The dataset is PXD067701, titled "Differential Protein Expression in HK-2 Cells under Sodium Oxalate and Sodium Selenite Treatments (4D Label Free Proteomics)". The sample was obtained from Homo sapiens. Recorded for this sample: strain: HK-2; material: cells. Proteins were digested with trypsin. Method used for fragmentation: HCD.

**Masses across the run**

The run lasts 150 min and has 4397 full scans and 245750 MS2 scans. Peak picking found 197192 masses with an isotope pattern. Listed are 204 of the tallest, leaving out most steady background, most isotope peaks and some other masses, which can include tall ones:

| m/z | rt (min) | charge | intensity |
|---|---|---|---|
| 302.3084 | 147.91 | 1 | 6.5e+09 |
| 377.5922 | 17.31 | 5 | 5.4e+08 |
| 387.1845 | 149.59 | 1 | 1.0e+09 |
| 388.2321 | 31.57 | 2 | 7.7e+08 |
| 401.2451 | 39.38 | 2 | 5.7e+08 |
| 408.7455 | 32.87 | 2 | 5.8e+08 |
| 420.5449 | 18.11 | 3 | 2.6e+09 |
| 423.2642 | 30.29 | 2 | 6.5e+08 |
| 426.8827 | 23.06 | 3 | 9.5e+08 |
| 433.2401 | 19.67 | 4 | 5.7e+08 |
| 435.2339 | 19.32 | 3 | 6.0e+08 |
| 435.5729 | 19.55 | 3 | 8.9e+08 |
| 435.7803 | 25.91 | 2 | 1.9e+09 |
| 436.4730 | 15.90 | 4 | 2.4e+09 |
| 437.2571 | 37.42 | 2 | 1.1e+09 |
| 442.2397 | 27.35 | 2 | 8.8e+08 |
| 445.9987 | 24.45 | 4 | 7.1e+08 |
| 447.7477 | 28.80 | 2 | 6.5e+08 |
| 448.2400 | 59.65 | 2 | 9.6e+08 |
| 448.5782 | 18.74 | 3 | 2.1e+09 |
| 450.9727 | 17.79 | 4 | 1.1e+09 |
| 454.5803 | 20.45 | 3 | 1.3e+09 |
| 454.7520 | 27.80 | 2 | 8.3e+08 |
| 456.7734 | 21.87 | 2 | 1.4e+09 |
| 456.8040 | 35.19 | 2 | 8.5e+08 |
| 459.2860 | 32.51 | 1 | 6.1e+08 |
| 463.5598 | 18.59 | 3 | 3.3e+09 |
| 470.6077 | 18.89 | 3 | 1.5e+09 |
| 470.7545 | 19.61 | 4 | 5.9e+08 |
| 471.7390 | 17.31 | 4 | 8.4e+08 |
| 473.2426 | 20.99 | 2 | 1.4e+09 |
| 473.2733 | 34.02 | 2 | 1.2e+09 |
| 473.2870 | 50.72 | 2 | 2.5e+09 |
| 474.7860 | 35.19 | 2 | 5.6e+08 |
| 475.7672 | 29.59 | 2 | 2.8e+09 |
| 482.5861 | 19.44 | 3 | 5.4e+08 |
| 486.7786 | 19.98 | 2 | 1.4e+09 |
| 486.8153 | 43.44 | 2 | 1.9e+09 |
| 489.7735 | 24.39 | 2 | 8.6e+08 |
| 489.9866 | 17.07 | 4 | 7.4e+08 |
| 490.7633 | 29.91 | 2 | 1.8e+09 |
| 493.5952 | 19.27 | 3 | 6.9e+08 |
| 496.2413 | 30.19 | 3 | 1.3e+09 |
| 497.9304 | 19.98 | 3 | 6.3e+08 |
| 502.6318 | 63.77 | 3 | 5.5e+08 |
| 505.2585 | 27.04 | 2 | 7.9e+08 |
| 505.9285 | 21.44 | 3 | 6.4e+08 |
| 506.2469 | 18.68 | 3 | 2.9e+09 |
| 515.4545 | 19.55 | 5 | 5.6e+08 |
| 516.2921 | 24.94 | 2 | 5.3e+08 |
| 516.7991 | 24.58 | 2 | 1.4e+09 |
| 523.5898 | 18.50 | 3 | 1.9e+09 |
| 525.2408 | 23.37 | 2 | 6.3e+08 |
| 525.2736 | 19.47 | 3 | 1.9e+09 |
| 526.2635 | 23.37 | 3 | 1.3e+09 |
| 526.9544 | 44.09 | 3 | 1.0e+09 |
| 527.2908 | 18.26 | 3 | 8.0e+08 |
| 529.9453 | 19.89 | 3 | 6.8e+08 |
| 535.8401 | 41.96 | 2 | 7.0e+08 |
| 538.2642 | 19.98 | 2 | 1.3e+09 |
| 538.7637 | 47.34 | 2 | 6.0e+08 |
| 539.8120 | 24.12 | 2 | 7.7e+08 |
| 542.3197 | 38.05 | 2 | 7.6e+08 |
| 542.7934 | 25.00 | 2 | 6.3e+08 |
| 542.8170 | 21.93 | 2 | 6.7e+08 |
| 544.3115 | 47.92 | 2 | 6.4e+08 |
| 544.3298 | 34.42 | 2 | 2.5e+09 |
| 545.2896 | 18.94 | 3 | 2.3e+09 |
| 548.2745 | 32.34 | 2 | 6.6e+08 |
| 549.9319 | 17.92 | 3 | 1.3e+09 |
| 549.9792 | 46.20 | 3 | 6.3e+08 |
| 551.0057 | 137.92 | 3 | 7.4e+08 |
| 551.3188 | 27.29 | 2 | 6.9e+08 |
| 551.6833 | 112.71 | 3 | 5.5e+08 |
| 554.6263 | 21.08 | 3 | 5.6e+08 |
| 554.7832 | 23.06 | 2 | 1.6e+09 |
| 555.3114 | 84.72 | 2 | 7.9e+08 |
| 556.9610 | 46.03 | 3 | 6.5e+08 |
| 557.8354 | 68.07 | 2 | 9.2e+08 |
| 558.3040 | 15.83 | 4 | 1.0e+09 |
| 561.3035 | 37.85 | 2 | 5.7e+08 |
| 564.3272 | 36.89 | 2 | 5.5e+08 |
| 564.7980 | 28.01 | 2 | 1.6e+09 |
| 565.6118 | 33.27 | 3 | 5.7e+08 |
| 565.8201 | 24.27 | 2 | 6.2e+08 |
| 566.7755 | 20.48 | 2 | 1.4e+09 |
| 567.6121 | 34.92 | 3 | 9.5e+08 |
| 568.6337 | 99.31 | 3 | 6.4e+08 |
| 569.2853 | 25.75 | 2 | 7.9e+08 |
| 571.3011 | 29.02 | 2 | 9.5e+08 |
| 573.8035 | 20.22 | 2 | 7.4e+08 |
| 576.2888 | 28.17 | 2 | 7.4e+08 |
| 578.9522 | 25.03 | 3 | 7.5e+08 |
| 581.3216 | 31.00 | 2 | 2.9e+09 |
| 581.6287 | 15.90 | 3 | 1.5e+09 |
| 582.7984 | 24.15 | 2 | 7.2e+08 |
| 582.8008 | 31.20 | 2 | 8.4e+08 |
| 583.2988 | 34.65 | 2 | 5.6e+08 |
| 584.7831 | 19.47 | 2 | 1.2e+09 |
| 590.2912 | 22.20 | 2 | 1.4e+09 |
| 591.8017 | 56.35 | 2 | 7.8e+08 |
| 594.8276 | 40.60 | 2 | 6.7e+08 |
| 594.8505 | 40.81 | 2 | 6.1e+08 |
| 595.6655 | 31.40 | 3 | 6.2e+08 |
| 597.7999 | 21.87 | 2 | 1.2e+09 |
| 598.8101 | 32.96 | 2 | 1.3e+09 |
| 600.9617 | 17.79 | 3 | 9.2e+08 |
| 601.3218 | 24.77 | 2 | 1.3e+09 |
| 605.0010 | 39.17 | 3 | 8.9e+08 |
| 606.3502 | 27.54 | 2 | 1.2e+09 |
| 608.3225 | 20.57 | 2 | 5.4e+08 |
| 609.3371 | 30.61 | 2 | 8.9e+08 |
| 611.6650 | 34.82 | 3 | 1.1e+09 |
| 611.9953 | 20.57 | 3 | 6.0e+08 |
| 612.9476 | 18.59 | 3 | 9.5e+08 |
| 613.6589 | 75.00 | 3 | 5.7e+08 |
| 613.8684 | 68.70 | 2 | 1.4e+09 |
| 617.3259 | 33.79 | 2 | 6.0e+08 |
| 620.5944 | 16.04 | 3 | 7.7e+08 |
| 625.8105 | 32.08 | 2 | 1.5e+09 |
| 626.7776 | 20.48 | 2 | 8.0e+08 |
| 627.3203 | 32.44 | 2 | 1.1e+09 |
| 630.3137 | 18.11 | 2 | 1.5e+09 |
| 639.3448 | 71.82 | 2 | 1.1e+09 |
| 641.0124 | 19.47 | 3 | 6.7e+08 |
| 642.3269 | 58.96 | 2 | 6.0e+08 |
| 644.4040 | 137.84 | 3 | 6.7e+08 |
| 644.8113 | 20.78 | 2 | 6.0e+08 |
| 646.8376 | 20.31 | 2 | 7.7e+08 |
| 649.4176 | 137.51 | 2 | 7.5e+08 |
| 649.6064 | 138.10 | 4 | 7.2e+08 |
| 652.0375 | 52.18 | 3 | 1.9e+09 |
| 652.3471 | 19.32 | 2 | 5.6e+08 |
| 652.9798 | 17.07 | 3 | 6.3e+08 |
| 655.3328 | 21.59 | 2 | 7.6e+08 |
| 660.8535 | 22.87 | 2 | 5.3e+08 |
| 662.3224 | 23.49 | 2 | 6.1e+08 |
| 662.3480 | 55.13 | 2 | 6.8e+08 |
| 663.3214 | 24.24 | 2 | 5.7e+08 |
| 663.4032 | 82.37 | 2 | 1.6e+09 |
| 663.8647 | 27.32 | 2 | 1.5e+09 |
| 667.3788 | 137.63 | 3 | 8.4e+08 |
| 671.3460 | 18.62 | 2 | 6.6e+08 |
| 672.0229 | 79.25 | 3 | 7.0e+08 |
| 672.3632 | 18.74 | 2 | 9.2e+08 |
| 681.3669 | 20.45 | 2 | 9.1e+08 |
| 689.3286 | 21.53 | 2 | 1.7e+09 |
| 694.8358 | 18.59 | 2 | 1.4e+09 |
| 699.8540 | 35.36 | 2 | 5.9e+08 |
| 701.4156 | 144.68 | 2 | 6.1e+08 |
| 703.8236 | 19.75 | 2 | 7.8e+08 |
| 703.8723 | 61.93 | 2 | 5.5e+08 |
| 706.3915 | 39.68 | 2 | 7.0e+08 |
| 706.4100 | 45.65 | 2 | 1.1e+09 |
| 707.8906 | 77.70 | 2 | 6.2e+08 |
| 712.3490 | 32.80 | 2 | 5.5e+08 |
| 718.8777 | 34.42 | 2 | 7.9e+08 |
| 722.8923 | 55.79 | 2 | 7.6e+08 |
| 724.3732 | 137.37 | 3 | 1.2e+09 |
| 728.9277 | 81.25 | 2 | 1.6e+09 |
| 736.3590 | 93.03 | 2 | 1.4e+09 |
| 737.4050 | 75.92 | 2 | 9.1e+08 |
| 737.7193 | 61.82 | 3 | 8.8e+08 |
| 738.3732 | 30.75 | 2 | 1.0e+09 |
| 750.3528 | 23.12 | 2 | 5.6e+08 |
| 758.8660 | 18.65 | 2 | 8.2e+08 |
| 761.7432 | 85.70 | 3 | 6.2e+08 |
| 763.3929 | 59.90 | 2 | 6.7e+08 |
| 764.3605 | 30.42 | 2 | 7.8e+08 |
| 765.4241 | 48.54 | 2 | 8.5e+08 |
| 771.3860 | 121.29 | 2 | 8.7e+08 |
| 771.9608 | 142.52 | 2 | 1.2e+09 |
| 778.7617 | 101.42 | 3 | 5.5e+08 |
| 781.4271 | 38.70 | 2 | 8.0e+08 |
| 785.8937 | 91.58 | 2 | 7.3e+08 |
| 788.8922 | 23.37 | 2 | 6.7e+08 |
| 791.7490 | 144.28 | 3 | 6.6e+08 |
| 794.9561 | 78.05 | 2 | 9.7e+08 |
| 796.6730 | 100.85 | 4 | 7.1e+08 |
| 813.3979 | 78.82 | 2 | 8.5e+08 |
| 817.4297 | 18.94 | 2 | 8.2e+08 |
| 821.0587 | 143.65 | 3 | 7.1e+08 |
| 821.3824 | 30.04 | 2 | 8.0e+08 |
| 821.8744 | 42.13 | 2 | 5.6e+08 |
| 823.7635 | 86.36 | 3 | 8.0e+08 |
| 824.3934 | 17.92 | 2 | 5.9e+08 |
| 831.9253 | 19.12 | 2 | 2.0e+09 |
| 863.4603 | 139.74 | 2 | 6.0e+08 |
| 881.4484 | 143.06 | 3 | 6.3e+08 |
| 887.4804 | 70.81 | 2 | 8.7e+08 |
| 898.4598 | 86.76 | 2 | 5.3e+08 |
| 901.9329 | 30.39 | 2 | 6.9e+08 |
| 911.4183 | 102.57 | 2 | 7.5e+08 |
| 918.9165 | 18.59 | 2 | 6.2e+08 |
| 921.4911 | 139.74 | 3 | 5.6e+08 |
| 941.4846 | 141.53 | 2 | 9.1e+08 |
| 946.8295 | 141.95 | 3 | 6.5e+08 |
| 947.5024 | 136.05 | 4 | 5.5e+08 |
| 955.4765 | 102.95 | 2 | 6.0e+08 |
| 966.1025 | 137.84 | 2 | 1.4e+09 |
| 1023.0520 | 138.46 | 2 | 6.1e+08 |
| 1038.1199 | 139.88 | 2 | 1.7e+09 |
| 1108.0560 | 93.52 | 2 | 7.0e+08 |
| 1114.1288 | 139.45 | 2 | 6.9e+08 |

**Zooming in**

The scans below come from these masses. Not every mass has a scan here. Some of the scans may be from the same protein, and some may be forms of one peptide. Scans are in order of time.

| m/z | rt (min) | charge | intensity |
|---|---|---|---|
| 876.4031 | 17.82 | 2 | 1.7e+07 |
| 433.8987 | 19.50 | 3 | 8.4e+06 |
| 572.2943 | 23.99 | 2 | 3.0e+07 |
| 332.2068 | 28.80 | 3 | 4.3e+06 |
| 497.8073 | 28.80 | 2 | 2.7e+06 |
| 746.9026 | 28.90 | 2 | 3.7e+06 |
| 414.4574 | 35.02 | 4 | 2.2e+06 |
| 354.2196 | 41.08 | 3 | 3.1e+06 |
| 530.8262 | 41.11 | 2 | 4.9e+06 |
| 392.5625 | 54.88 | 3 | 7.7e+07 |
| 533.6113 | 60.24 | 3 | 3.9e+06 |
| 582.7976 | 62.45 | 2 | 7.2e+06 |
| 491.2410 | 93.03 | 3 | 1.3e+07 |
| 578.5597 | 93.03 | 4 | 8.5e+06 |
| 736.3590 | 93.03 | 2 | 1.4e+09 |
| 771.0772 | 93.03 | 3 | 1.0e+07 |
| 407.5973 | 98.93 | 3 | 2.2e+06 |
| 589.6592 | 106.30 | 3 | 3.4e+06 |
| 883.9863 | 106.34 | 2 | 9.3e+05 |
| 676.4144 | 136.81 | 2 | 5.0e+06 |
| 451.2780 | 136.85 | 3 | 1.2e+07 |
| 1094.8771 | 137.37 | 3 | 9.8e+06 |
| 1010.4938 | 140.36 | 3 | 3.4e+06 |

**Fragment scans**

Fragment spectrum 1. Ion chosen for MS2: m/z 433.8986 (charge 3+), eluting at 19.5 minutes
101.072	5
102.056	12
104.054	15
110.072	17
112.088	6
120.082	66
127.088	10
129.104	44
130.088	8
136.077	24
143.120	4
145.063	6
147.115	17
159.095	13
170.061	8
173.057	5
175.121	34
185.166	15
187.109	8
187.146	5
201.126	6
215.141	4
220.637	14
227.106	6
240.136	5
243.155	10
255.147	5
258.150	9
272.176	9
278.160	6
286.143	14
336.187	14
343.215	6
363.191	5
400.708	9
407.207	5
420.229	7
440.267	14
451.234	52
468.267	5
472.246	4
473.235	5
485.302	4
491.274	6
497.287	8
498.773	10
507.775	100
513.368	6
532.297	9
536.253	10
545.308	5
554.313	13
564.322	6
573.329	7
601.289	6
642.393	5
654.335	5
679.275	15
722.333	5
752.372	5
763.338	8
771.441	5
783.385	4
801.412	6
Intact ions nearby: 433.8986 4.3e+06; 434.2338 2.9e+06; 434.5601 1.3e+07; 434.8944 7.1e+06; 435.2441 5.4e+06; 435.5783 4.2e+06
Peak assignments: 175.121 is y1 +R; 485.302 is y4 +GPR; 243.155 is y4²⁺; 336.187 is y6²⁺ +GE; 400.708 is y7²⁺ +E; 451.234 is y8²⁺ +T; 507.775 is y9²⁺ +L; 564.322 is y10²⁺ +I; 173.057 is b2 +DG; 286.143 is b3 +I; 654.335 is y6-NH3; 783.385 is y7-NH3; 498.773 is y9-H2O²⁺; 145.063 is a2; 258.150 is a3; 102.056 is imm(E); 112.088 is imm(R-NH3)
Call: DGILTEGEGPRR (0.99)
Source protein: ERO1-like protein alpha (ERO1A, Q96HE7)

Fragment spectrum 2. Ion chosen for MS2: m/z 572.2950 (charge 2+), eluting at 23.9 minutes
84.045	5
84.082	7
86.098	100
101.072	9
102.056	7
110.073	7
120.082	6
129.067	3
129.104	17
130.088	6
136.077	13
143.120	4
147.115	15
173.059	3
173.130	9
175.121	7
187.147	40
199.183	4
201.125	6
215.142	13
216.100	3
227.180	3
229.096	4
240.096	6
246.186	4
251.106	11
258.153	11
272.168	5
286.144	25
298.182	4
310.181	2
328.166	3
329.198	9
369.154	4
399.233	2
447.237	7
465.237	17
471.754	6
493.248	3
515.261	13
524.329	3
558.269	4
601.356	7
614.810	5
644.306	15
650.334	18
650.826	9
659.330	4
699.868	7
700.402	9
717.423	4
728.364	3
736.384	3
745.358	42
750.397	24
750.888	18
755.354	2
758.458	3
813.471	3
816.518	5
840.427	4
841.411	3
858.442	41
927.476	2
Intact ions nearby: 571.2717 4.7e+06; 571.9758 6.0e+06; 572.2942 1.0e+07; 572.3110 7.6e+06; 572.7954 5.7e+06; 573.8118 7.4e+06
Against scan 1, this peptide measures about 156.10 Da lighter. Shared peaks include scan 1's b2, b3 and y1. Shifted by that mass: that scan's y4 to 329.198 (y3 here).
Peak assignments: 175.121 is y1 +R; 329.198 is y3 +GP; 515.261 is y5 +GE; 644.306 is y6 +E; 745.358 is y7 +T; 858.442 is y8 +L; 173.059 is b2 +DG; 286.144 is b3 +I; 399.233 is b4 +L; 840.427 is y8-H2O; 841.411 is y8-NH3; 258.153 is a3; 187.147 is internal LT-CO; 199.183 is internal IL-CO; 215.142 is internal LT; 227.180 is internal IL; 84.045 is imm(E-H2O); 86.098 is imm(L/I); 102.056 is imm(E)
Call: DGILTEGEGPR (0.99)
Source protein: ERO1-like protein alpha (ERO1A, Q96HE7)

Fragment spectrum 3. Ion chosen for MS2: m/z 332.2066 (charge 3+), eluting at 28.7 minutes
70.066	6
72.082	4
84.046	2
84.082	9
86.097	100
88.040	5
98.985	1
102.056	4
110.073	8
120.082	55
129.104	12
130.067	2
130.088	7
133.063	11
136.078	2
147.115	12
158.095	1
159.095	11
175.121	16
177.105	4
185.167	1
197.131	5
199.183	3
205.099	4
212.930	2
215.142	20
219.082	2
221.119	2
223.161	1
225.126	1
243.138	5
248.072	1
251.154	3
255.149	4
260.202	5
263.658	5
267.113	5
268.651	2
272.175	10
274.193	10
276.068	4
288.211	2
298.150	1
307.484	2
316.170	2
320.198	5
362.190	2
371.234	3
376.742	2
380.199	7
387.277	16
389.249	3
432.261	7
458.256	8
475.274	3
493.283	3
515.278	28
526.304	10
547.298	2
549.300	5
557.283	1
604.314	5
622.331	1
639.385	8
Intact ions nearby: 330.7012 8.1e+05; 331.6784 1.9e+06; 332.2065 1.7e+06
Peak assignments: 147.115 is y1 +K; 260.202 is y2 +I; 389.249 is y3 +E; 526.304 is y4 +H; 263.658 is y4²⁺; 639.385 is y5 +L; 320.198 is y5²⁺; 376.742 is y6²⁺ +I; 243.138 is b2 +LE; 129.104 is y1-H2O; 130.088 is y1-NH3; 371.234 is y3-H2O; 432.261 is y7-H2O²⁺; 225.126 is b2-H2O; 215.142 is a2; 380.199 is internal LHE; 493.283 is internal EILH; 84.046 is imm(E-H2O); 84.082 is imm(K-NH3); 86.097 is imm(L/I); 102.056 is imm(E); 110.073 is imm(H)
Call: LEILHEIK (0.98)
Source protein: ERO1-like protein alpha (ERO1A, Q96HE7)

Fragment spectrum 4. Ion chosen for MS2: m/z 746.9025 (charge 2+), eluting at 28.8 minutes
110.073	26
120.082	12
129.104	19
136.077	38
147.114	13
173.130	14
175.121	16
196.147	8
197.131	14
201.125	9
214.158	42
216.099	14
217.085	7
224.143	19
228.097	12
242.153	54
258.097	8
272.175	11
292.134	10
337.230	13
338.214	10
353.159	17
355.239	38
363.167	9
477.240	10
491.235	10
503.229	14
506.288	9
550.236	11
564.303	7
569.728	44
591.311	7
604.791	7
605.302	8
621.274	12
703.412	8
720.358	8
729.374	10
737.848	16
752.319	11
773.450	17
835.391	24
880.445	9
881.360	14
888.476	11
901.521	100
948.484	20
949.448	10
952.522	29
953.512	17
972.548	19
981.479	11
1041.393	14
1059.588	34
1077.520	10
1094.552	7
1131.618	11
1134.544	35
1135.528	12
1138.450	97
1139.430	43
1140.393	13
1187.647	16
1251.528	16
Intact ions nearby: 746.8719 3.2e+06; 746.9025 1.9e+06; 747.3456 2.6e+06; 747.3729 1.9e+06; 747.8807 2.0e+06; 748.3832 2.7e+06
Peak assignments: 175.121 is y1 +R; 901.521 is y9; 972.548 is y10 +A; 1059.588 is y11 +S; 1187.647 is y13 +GA; 363.167 is b4; 1134.544 is b13; 503.229 is b6-H2O; 216.099 is internal GAS; 136.077 is imm(Y)
Call: AAYGASAPSVTSAALR (0.90)
Source protein: Aflatoxin B1 aldehyde reductase member 2 (AKR7A2, O43488)

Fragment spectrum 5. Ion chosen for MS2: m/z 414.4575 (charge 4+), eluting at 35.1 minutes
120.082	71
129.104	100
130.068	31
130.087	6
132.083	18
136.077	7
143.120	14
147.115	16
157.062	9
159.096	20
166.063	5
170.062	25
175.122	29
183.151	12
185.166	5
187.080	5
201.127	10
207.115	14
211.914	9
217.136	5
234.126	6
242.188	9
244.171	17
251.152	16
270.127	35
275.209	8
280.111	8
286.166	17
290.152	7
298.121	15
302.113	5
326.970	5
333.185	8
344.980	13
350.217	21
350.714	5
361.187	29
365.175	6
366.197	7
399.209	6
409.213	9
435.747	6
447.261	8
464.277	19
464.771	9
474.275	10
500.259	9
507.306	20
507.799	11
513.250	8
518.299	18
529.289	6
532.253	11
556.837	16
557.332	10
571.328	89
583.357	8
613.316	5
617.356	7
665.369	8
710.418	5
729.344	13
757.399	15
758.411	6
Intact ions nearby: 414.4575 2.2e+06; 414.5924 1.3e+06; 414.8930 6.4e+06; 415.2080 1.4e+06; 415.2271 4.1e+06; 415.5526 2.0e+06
Peak assignments: 147.115 is y1 +K; 275.209 is y2 +K; 447.261 is y4 +GD; 518.299 is y5 +A; 665.369 is y6 +F; 333.185 is y6²⁺; 251.152 is b2 +LH; 513.250 is b4 +FD; 129.104 is y1-H2O; 130.087 is y1-NH3; 120.082 is imm(F)
Call: LHFDENSFFAGDKK (0.95)
Source protein: ERO1-like protein alpha (ERO1A, Q96HE7)

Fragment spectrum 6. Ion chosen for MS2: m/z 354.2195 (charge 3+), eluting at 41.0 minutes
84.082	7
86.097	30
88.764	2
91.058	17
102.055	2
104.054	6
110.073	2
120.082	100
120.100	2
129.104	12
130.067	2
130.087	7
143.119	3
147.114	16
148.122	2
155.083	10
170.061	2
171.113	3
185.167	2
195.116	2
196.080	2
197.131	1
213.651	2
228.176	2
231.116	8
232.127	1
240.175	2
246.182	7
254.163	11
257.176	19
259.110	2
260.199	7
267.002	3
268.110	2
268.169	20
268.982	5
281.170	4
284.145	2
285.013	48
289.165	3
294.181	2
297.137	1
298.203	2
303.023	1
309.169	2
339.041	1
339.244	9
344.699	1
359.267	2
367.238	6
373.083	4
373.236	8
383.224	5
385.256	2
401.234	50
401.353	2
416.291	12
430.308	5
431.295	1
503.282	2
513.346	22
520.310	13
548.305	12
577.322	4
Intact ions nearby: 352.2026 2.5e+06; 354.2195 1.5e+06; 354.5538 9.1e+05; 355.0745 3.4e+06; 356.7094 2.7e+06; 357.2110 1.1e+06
Peak assignments: 147.114 is y1 +K; 246.182 is y2 +V; 359.267 is y3 +L; 416.291 is y4 +G; 513.346 is y5 +P; 257.176 is y5²⁺; 254.163 is b2 +RP; 401.234 is b3 +F; 548.305 is b4 +F; 129.104 is y1-H2O; 130.087 is y1-NH3; 383.224 is b3-H2O; 373.236 is a3; 520.310 is a4; 143.119 is internal GL-CO; 155.083 is internal PG; 171.113 is internal GL; 268.169 is internal PGL; 367.238 is internal PGLV; 84.082 is imm(K-NH3); 86.097 is imm(L/I); 120.082 is imm(F)
Call: RPFFPGLVK (0.99)
Source protein: Nucleoside diphosphate kinase B (NME2, P22392) (or a close relative)

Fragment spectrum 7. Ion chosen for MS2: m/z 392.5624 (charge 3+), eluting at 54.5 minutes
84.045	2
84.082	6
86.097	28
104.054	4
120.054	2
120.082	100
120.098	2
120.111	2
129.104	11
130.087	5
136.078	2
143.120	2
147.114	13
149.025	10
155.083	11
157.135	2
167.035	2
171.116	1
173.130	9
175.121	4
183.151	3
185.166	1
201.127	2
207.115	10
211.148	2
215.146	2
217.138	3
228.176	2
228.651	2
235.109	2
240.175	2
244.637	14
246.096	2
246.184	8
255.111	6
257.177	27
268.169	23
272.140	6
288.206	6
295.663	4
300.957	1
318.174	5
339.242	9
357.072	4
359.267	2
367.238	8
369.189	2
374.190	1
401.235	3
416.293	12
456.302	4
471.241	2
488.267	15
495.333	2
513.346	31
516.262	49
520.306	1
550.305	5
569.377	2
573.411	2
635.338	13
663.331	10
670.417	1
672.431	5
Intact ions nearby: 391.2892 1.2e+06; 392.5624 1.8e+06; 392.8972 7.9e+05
Compared with scan 6, the neutral mass is about 115.03 Da heavier. Recurring here: that scan's y1, y2, y3, y4, y5 and y5²⁺. Moved by the same mass: scan 6's b2 to 369.189 (b3 here), b3 to 516.262 (b4 here), b4 to 663.331 (b5 here).
Peak assignments: 147.114 is y1 +K; 246.184 is y2 +V; 359.267 is y3 +L; 416.293 is y4 +G; 513.346 is y5 +P; 257.177 is y5²⁺; 272.140 is b2 +DR; 369.189 is b3 +P; 516.262 is b4 +F; 663.331 is b5 +F; 129.104 is y1-H2O; 130.087 is y1-NH3; 255.111 is b2-NH3; 488.267 is a4; 635.338 is a5; 143.120 is internal GL-CO; 155.083 is internal PG; 171.116 is internal GL; 268.169 is internal PGL; 367.238 is internal PGLV; 401.235 is internal RPF; 84.082 is imm(K-NH3); 86.097 is imm(L/I); 120.082 is imm(F)
Call: DRPFFPGLVK (0.99)
Source protein: Nucleoside diphosphate kinase B (NME2, P22392) (or a close relative)

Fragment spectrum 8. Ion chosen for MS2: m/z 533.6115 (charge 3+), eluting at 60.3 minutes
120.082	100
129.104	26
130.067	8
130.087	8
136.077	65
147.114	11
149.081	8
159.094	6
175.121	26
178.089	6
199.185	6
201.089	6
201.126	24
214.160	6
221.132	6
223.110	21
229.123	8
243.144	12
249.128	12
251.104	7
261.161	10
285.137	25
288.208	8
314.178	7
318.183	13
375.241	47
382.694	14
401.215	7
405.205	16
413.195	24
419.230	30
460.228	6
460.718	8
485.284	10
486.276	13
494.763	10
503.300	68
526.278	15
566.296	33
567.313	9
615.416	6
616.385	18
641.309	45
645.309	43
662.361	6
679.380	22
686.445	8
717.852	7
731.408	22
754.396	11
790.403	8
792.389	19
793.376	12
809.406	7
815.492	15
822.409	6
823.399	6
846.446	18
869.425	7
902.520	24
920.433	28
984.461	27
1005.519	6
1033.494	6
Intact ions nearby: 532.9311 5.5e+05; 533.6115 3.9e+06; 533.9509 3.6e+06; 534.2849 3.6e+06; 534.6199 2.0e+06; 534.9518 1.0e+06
Peak assignments: 147.114 is y1 +K; 261.161 is y2 +N; 318.183 is y3 +G; 419.230 is y4 +T; 566.296 is y5 +F; 679.380 is y6 +L; 645.309 is b5; 920.433 is b7 +FQ; 460.718 is b7²⁺; 1033.494 is b8 +L; 641.309 is b10²⁺ +FT; 129.104 is y1-H2O; 130.087 is y1-NH3; 243.144 is y2-H2O; 401.215 is y4-H2O; 662.361 is y6-NH3; 790.403 is y7-NH3; 717.852 is b12-H2O²⁺; 249.128 is a2; 1005.519 is a8; 120.082 is imm(F)
Call: FERPDFQLFTGNK (0.99)
Source protein: ERO1-like protein alpha (ERO1A, Q96HE7)

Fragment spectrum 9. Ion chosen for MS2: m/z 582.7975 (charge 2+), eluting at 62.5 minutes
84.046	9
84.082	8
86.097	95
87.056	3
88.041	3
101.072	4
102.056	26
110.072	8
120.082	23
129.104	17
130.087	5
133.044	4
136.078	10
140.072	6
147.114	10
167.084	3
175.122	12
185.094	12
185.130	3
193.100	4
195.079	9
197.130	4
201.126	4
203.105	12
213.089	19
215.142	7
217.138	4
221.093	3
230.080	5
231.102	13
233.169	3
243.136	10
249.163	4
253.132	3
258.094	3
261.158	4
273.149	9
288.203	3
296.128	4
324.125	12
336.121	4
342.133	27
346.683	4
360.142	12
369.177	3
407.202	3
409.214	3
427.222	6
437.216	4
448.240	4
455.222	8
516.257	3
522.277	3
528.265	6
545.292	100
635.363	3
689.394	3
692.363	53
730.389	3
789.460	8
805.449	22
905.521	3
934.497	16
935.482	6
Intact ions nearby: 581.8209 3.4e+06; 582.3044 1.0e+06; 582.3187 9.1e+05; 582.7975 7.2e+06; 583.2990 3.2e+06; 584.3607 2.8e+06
Peak assignments: 175.122 is y1 +R; 288.203 is y2 +L; 448.240 is y3 +C(cam); 545.292 is y4 +P; 273.149 is y4²⁺; 692.363 is y5 +F; 346.683 is y5²⁺; 805.449 is y6 +L; 934.497 is y7 +E; 231.102 is b2 +ET; 360.142 is b3 +E; 528.265 is y4-NH3; 213.089 is b2-H2O; 342.133 is b3-H2O; 455.222 is b4-H2O; 102.056 is a1; 203.105 is a2; 215.142 is internal EL-CO; 243.136 is internal EL; 258.094 is internal PC(cam); 84.046 is imm(E-H2O); 86.097 is imm(L/I); 120.082 is imm(F); 133.044 is imm(C(cam))
Call: ETELFPC(cam)LR (0.99)
Source protein: Aflatoxin B1 aldehyde reductase member 2 (AKR7A2, O43488) (or a close relative)

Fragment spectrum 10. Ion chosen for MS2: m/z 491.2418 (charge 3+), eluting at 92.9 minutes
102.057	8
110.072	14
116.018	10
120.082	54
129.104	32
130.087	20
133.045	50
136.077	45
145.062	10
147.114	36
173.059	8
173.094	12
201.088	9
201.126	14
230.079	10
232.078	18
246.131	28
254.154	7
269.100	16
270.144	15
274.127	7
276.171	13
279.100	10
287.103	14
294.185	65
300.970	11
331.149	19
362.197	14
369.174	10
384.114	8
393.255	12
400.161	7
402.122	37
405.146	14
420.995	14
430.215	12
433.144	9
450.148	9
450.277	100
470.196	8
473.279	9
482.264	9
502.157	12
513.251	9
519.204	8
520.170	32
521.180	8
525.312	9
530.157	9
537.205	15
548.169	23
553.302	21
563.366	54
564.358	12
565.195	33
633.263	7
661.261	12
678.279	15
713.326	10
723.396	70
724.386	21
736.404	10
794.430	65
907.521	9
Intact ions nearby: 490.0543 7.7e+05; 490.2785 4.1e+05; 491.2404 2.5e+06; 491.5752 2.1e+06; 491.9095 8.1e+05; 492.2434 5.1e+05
Peak assignments: 147.114 is y1 +K; 294.185 is y2 +F; 393.255 is y3 +V; 201.126 is b2 +SL; 129.104 is y1-H2O; 130.087 is y1-NH3; 276.171 is y2-H2O; 120.082 is imm(F); 133.045 is imm(C(cam)); 136.077 is imm(Y)
Call: SLPGC(cam)SDYAQVFK (0.90)
Source protein: Sterile alpha motif domain-containing protein 7 (SAMD7, Q7Z3H4)

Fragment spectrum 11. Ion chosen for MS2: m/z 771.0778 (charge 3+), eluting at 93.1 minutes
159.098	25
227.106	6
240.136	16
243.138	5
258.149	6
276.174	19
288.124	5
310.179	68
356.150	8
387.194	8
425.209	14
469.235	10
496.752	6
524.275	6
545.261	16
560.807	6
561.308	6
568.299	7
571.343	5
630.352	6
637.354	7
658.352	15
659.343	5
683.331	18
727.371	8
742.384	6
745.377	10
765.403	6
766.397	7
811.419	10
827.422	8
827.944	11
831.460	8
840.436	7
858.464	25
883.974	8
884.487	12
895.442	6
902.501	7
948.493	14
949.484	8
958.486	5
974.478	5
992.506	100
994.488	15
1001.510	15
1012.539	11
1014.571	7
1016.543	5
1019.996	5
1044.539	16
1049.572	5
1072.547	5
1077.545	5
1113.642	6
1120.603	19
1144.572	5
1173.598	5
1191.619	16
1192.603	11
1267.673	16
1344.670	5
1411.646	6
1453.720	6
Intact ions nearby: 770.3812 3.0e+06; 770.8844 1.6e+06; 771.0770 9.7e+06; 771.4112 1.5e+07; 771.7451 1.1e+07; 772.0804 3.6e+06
Peak assignments: 310.179 is y2 +YK; 425.209 is y3 +D; 524.275 is y4 +V; 637.354 is y5 +L; 766.397 is y6 +E; 895.442 is y7 +E; 992.506 is y8 +P; 496.752 is y8²⁺; 1120.603 is y9 +K; 560.807 is y9²⁺; 1267.673 is y10 +F; 1453.720 is y11 +W; 727.371 is y11²⁺; 827.422 is y13²⁺ +SL; 883.974 is y14²⁺ +I; 948.493 is y15²⁺ +E; 1012.539 is y16²⁺ +K; 288.124 is b3 +SAE; 545.261 is b5 +KE; 658.352 is b6 +I; 745.377 is b7 +S; 858.464 is b8 +L; 1044.539 is b9 +W; 1191.619 is b10 +F; 1001.510 is b17²⁺; 974.478 is y8-H2O; 840.436 is b8-H2O; 1173.598 is b10-H2O; 630.352 is a6; 1016.543 is a9; 765.403 is prec-NH3³⁺; 227.106 is internal PE; 276.174 is internal FK; 469.235 is internal PEEL; 568.299 is internal PEELV; 683.331 is internal PEELVD; 561.308 is y9²⁺ isotope
Call: SAEKEISLWFKPEELVDYK (0.99)
Source protein: Nucleoside diphosphate kinase B (NME2, P22392)

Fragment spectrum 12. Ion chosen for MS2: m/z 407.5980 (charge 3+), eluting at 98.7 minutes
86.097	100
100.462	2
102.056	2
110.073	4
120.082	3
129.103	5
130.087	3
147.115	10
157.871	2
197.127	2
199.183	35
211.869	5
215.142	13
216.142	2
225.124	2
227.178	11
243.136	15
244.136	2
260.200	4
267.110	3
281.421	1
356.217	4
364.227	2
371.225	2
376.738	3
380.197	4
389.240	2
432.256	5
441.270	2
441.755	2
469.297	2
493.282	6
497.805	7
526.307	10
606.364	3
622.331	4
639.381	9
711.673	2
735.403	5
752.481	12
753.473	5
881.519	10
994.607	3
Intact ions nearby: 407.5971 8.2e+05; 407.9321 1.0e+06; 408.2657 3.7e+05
Against scan 3, this peptide measures about 226.17 Da heavier. Recurring here: that scan's y1, y2, y3, y4, y5 and y6²⁺.
Peak assignments: 147.115 is y1 +K; 260.200 is y2 +I; 389.240 is y3 +E; 526.307 is y4 +H; 639.381 is y5 +L; 752.481 is y6 +I; 376.738 is y6²⁺; 881.519 is y7 +E; 441.270 is y7²⁺; 994.607 is y8 +L; 497.805 is y8²⁺; 227.178 is b2 +LL; 469.297 is b4 +LE; 129.103 is y1-H2O; 130.087 is y1-NH3; 371.225 is y3-H2O; 432.256 is y7-H2O²⁺; 199.183 is a2; 215.142 is internal LE-CO; 225.124 is internal LE-H2O; 243.136 is internal LE; 267.110 is internal HE; 380.197 is internal LHE; 493.282 is internal EILH; 86.097 is imm(L/I); 102.056 is imm(E); 110.073 is imm(H)
Call: LLLEILHEIK (0.99)
Source protein: ERO1-like protein alpha (ERO1A, Q96HE7)

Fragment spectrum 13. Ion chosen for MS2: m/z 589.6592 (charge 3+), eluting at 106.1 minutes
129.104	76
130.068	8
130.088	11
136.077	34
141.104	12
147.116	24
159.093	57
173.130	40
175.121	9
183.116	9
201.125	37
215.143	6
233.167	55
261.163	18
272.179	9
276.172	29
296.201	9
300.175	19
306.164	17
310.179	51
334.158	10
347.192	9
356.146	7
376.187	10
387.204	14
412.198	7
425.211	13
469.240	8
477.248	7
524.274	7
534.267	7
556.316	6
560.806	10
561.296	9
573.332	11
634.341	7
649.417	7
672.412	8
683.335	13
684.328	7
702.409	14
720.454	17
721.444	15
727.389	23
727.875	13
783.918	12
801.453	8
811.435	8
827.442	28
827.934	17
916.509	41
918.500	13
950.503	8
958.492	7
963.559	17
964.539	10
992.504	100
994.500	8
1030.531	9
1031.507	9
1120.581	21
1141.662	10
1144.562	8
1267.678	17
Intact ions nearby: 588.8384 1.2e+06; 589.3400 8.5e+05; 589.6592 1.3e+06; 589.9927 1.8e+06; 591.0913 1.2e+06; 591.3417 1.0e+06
Compared with scan 11, this peptide measures about 544.26 Da lighter. Recurring here: scan 11's y2, y3, y4, y8, y9, y9²⁺ and y10. Moved by the same mass: that scan's b7 to 201.125 (b2 here).
Peak assignments: 147.116 is y1 +K; 310.179 is y2 +Y; 425.211 is y3 +D; 524.274 is y4 +V; 992.504 is y8; 1120.581 is y9 +K; 560.806 is y9²⁺; 1267.678 is y10 +F; 634.341 is y10²⁺; 727.389 is y11²⁺ +W; 783.918 is y12²⁺ +L; 827.442 is y13²⁺ +S; 201.125 is b2 +IS; 129.104 is y1-H2O; 130.088 is y1-NH3; 183.116 is b2-H2O; 296.201 is b3-H2O; 173.130 is a2; 272.179 is internal LW-CO; 276.172 is internal FK; 300.175 is internal LW; 306.164 is internal WF-CO; 334.158 is internal WF; 387.204 is internal SLW; 683.335 is internal PEELVD; 136.077 is imm(Y); 159.093 is imm(W)
Call: ISLWFKPEELVDYK (0.99)
Source protein: Nucleoside diphosphate kinase B (NME2, P22392)

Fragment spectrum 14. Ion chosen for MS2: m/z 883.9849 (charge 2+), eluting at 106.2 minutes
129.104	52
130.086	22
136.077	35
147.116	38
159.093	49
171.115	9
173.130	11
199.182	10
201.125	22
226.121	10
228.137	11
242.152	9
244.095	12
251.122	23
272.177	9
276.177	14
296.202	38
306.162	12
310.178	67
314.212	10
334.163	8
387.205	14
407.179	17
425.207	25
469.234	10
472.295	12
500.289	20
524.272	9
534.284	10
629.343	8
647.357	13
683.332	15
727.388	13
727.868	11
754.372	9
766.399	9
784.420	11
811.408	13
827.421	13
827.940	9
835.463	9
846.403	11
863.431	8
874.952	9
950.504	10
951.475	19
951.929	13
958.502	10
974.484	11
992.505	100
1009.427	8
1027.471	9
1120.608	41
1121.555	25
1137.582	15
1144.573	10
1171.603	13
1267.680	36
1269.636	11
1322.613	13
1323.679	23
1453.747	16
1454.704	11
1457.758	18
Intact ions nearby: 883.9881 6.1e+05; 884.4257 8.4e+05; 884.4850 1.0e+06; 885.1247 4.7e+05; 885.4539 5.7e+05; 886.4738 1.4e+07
The same neutral mass as scan 13, in a different charge state and at about the same time. The peaks in common include that scan's b2, y1, y2, y3, y4, y8, y10 and y11²⁺.
Peak assignments: 147.116 is y1 +K; 310.178 is y2 +Y; 425.207 is y3 +D; 524.272 is y4 +V; 766.399 is y6 +EL; 992.505 is y8 +PE; 1120.608 is y9 +K; 1267.680 is y10 +F; 1453.747 is y11 +W; 727.388 is y11²⁺; 827.421 is y13²⁺ +SL; 201.125 is b2 +IS; 314.212 is b3 +L; 500.289 is b4 +W; 647.357 is b5 +F; 1457.758 is b12; 129.104 is y1-H2O; 130.086 is y1-NH3; 974.484 is y8-H2O; 296.202 is b3-H2O; 629.343 is b5-H2O; 173.130 is a2; 472.295 is a4; 874.952 is prec-H2O²⁺; 387.205 is internal SLW; 469.234 is internal PEEL; 683.332 is internal PEELVD; 136.077 is imm(Y); 159.093 is imm(W)
Call: ISLWFKPEELVDYK (0.99)
Source protein: Nucleoside diphosphate kinase B (NME2, P22392)

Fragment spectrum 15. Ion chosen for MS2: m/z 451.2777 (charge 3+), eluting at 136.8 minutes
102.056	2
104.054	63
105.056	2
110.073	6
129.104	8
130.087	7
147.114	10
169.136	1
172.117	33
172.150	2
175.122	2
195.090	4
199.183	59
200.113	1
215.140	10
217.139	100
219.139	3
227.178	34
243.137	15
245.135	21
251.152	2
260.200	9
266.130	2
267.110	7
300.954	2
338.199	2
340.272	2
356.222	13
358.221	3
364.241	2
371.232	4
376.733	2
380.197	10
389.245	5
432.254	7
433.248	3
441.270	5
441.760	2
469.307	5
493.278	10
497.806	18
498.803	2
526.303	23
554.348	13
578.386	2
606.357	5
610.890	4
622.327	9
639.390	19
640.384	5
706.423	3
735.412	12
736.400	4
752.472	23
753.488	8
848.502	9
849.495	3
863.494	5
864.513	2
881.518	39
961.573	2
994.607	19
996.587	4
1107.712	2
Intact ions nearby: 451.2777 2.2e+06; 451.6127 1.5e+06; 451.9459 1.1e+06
Against scan 12, this peptide measures about 131.04 Da heavier. Recurring here: that scan's y2, y3, y4, y5, y6, y7, y8 and y8²⁺. Shifted by that mass: that scan's b2 to 358.221 (b3 here).
Peak assignments: 147.114 is y1 +K; 260.200 is y2 +I; 389.245 is y3 +E; 526.303 is y4 +H; 639.390 is y5 +L; 752.472 is y6 +I; 881.518 is y7 +E; 994.607 is y8 +L; 497.806 is y8²⁺; 554.348 is y9²⁺ +L; 610.890 is y10²⁺ +L; 245.135 is b2 +ML; 358.221 is b3 +L; 129.104 is y1-H2O; 130.087 is y1-NH3; 371.232 is y3-H2O; 432.254 is y7-H2O²⁺; 217.139 is a2; 199.183 is internal LL-CO; 215.140 is internal LE-CO; 227.178 is internal LL; 243.137 is internal LE; 251.152 is internal LH; 267.110 is internal HE; 356.222 is internal LLE; 364.241 is internal ILH; 380.197 is internal LHE; 469.307 is internal LLLE; 102.056 is imm(E); 104.054 is imm(M); 110.073 is imm(H); 105.056 is imm(M) isotope
Call: MLLLEILHEIK (0.99)
Source protein: ERO1-like protein alpha (ERO1A, Q96HE7)

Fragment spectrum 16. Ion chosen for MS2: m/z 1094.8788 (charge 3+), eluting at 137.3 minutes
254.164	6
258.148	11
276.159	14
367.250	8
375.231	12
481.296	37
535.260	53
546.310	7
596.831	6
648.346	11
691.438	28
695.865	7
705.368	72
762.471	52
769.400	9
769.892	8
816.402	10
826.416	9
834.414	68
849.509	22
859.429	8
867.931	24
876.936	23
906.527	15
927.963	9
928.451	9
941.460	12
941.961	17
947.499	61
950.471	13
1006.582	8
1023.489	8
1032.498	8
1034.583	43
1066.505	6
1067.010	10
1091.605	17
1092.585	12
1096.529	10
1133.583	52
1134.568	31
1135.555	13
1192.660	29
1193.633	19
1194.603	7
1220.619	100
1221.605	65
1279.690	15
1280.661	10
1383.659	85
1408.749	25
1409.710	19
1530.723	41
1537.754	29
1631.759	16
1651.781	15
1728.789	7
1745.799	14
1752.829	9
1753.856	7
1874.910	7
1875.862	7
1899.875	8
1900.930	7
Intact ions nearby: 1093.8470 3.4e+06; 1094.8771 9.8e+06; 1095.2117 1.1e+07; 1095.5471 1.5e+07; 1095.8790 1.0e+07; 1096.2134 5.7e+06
Peak assignments: 276.159 is y2 +EK; 375.231 is y3 +V; 535.260 is y4 +C(cam); 648.346 is y5 +L; 705.368 is y6 +G; 834.414 is y7 +E; 947.499 is y8 +L; 1133.583 is y9 +W; 1220.619 is y10 +S; 1383.659 is y11 +Y; 1530.723 is y12 +F; 816.402 is y13²⁺ +T; 1874.910 is y15 +EN; 1096.529 is y18²⁺ +TSE; 254.164 is b2 +RP; 367.250 is b3 +L; 481.296 is b4 +N; 691.438 is b6 +PL; 762.471 is b7 +A; 849.509 is b8 +S; 906.527 is b9 +G; 1034.583 is b10 +Q; 1091.605 is b11 +G; 546.310 is b11²⁺; 1192.660 is b12 +T; 596.831 is b12²⁺; 1279.690 is b13 +S; 1408.749 is b14 +E; 1537.754 is b15 +E; 769.400 is b15²⁺; 826.416 is b16²⁺ +N; 876.936 is b17²⁺ +T; 950.471 is b18²⁺ +F; 258.148 is y2-H2O; 1728.789 is y14-NH3; 695.865 is b14-H2O²⁺; 867.931 is b17-H2O²⁺; 941.460 is b18-H2O²⁺; 941.961 is b18-NH3²⁺; 1023.489 is b19-NH3²⁺; 1066.505 is b20-H2O²⁺; 1067.010 is b20-NH3²⁺
Call: RPLNPLASGQGTSEENTFYSWLEGLC(cam)VEK (0.99)
Source protein: ERO1-like protein alpha (ERO1A, Q96HE7)

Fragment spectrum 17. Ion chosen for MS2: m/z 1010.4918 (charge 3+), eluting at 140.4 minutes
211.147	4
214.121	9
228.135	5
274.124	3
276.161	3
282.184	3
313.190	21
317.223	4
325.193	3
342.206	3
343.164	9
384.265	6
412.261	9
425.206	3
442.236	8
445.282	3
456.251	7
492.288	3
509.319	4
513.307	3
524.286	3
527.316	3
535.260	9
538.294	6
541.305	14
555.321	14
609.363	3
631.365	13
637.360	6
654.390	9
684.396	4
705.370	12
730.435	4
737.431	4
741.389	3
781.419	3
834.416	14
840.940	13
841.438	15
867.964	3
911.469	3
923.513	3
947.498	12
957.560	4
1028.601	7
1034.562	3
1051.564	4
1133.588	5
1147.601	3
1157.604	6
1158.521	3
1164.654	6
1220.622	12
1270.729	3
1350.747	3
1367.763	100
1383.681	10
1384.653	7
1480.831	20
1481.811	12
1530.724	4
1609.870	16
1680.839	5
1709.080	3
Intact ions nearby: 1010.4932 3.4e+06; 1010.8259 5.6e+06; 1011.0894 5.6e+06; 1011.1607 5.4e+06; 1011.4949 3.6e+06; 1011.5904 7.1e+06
Compared with scan 16, this peptide measures about 253.16 Da lighter. Shared peaks include that scan's y4, y6, y7, y8, y9, y10, y11 and y12. Moved by the same mass: scan 16's b4 to 228.135 (b2 here), b7 to 509.319 (b5 here), b10 to 781.419 (b8 here).
Peak assignments: 276.161 is y2 +EK; 535.260 is y4 +C(cam)V; 705.370 is y6 +GL; 834.416 is y7 +E; 947.498 is y8 +L; 1133.588 is y9 +W; 1220.622 is y10 +S; 1383.681 is y11 +Y; 1530.724 is y12 +F; 228.135 is b2 +LN; 325.193 is b3 +P; 509.319 is b5 +LA; 781.419 is b8 +SGQ; 492.288 is b5-NH3
Call: LNPLASGQGTSEENTFYSWLEGLC(cam)VEK (0.90)
Source protein: ERO1-like protein alpha (ERO1A, Q96HE7)

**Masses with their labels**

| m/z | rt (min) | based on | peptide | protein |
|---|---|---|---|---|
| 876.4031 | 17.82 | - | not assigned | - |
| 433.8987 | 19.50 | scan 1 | DGILTEGEGPRR | ERO1A |
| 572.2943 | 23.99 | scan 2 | DGILTEGEGPR | ERO1A |
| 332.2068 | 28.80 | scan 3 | LEILHEIK | ERO1A |
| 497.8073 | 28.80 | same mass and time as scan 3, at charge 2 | LEILHEIK | ERO1A |
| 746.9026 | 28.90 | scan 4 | AAYGASAPSVTSAALR | AKR7A2 |
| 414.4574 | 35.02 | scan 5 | LHFDENSFFAGDKK | ERO1A |
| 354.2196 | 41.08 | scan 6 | RPFFPGLVK | NME2 (or a close relative) |
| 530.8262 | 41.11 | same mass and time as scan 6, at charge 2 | RPFFPGLVK | NME2 (or a close relative) |
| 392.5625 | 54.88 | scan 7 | DRPFFPGLVK | NME2 (or a close relative) |
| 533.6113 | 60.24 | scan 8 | FERPDFQLFTGNK | ERO1A |
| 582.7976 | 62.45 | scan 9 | ETELFPC(cam)LR | AKR7A2 (or a close relative) |
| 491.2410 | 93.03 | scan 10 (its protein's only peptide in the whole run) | SLPGC(cam)SDYAQVFK | SAMD7 (rests on one peptide) |
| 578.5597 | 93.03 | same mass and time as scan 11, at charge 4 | SAEKEISLWFKPEELVDYK | NME2 |
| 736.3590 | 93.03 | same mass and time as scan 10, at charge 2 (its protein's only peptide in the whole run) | SLPGC(cam)SDYAQVFK | SAMD7 (rests on one peptide) |
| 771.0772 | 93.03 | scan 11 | SAEKEISLWFKPEELVDYK | NME2 |
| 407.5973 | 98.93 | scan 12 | LLLEILHEIK | ERO1A |
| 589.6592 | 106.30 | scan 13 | ISLWFKPEELVDYK | NME2 |
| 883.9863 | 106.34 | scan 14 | ISLWFKPEELVDYK | NME2 |
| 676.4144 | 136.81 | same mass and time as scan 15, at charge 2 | MLLLEILHEIK | ERO1A |
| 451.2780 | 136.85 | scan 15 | MLLLEILHEIK | ERO1A |
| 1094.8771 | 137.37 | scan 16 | RPLNPLASGQGTSEENTFYSWLEGLC(cam)VEK | ERO1A |
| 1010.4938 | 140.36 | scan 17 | LNPLASGQGTSEENTFYSWLEGLC(cam)VEK | ERO1A |

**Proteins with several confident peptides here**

- Scans 1, 2, 3, 5, 8, 12, 15, 16 and 17: 9 peptides of ERO1-like protein alpha (ERO1A, Q96HE7). These scans cover residues 216-244, 289-300, 322-334, 342-352 and 356-369 of its 468 residues.
- Scans 4 and 9: 2 peptides of Aflatoxin B1 aldehyde reductase member 2 (AKR7A2, O43488). These scans cover residues 208-216 and 282-297 of its 359 residues. 1 of the peptides could also come from a close relative.
- Scans 6, 7, 11, 13 and 14: 4 peptides of Nucleoside diphosphate kinase B (NME2, P22392). These scans cover residues 57-66 and 125-143 of its 152 residues. 2 of the peptides could also come from a close relative.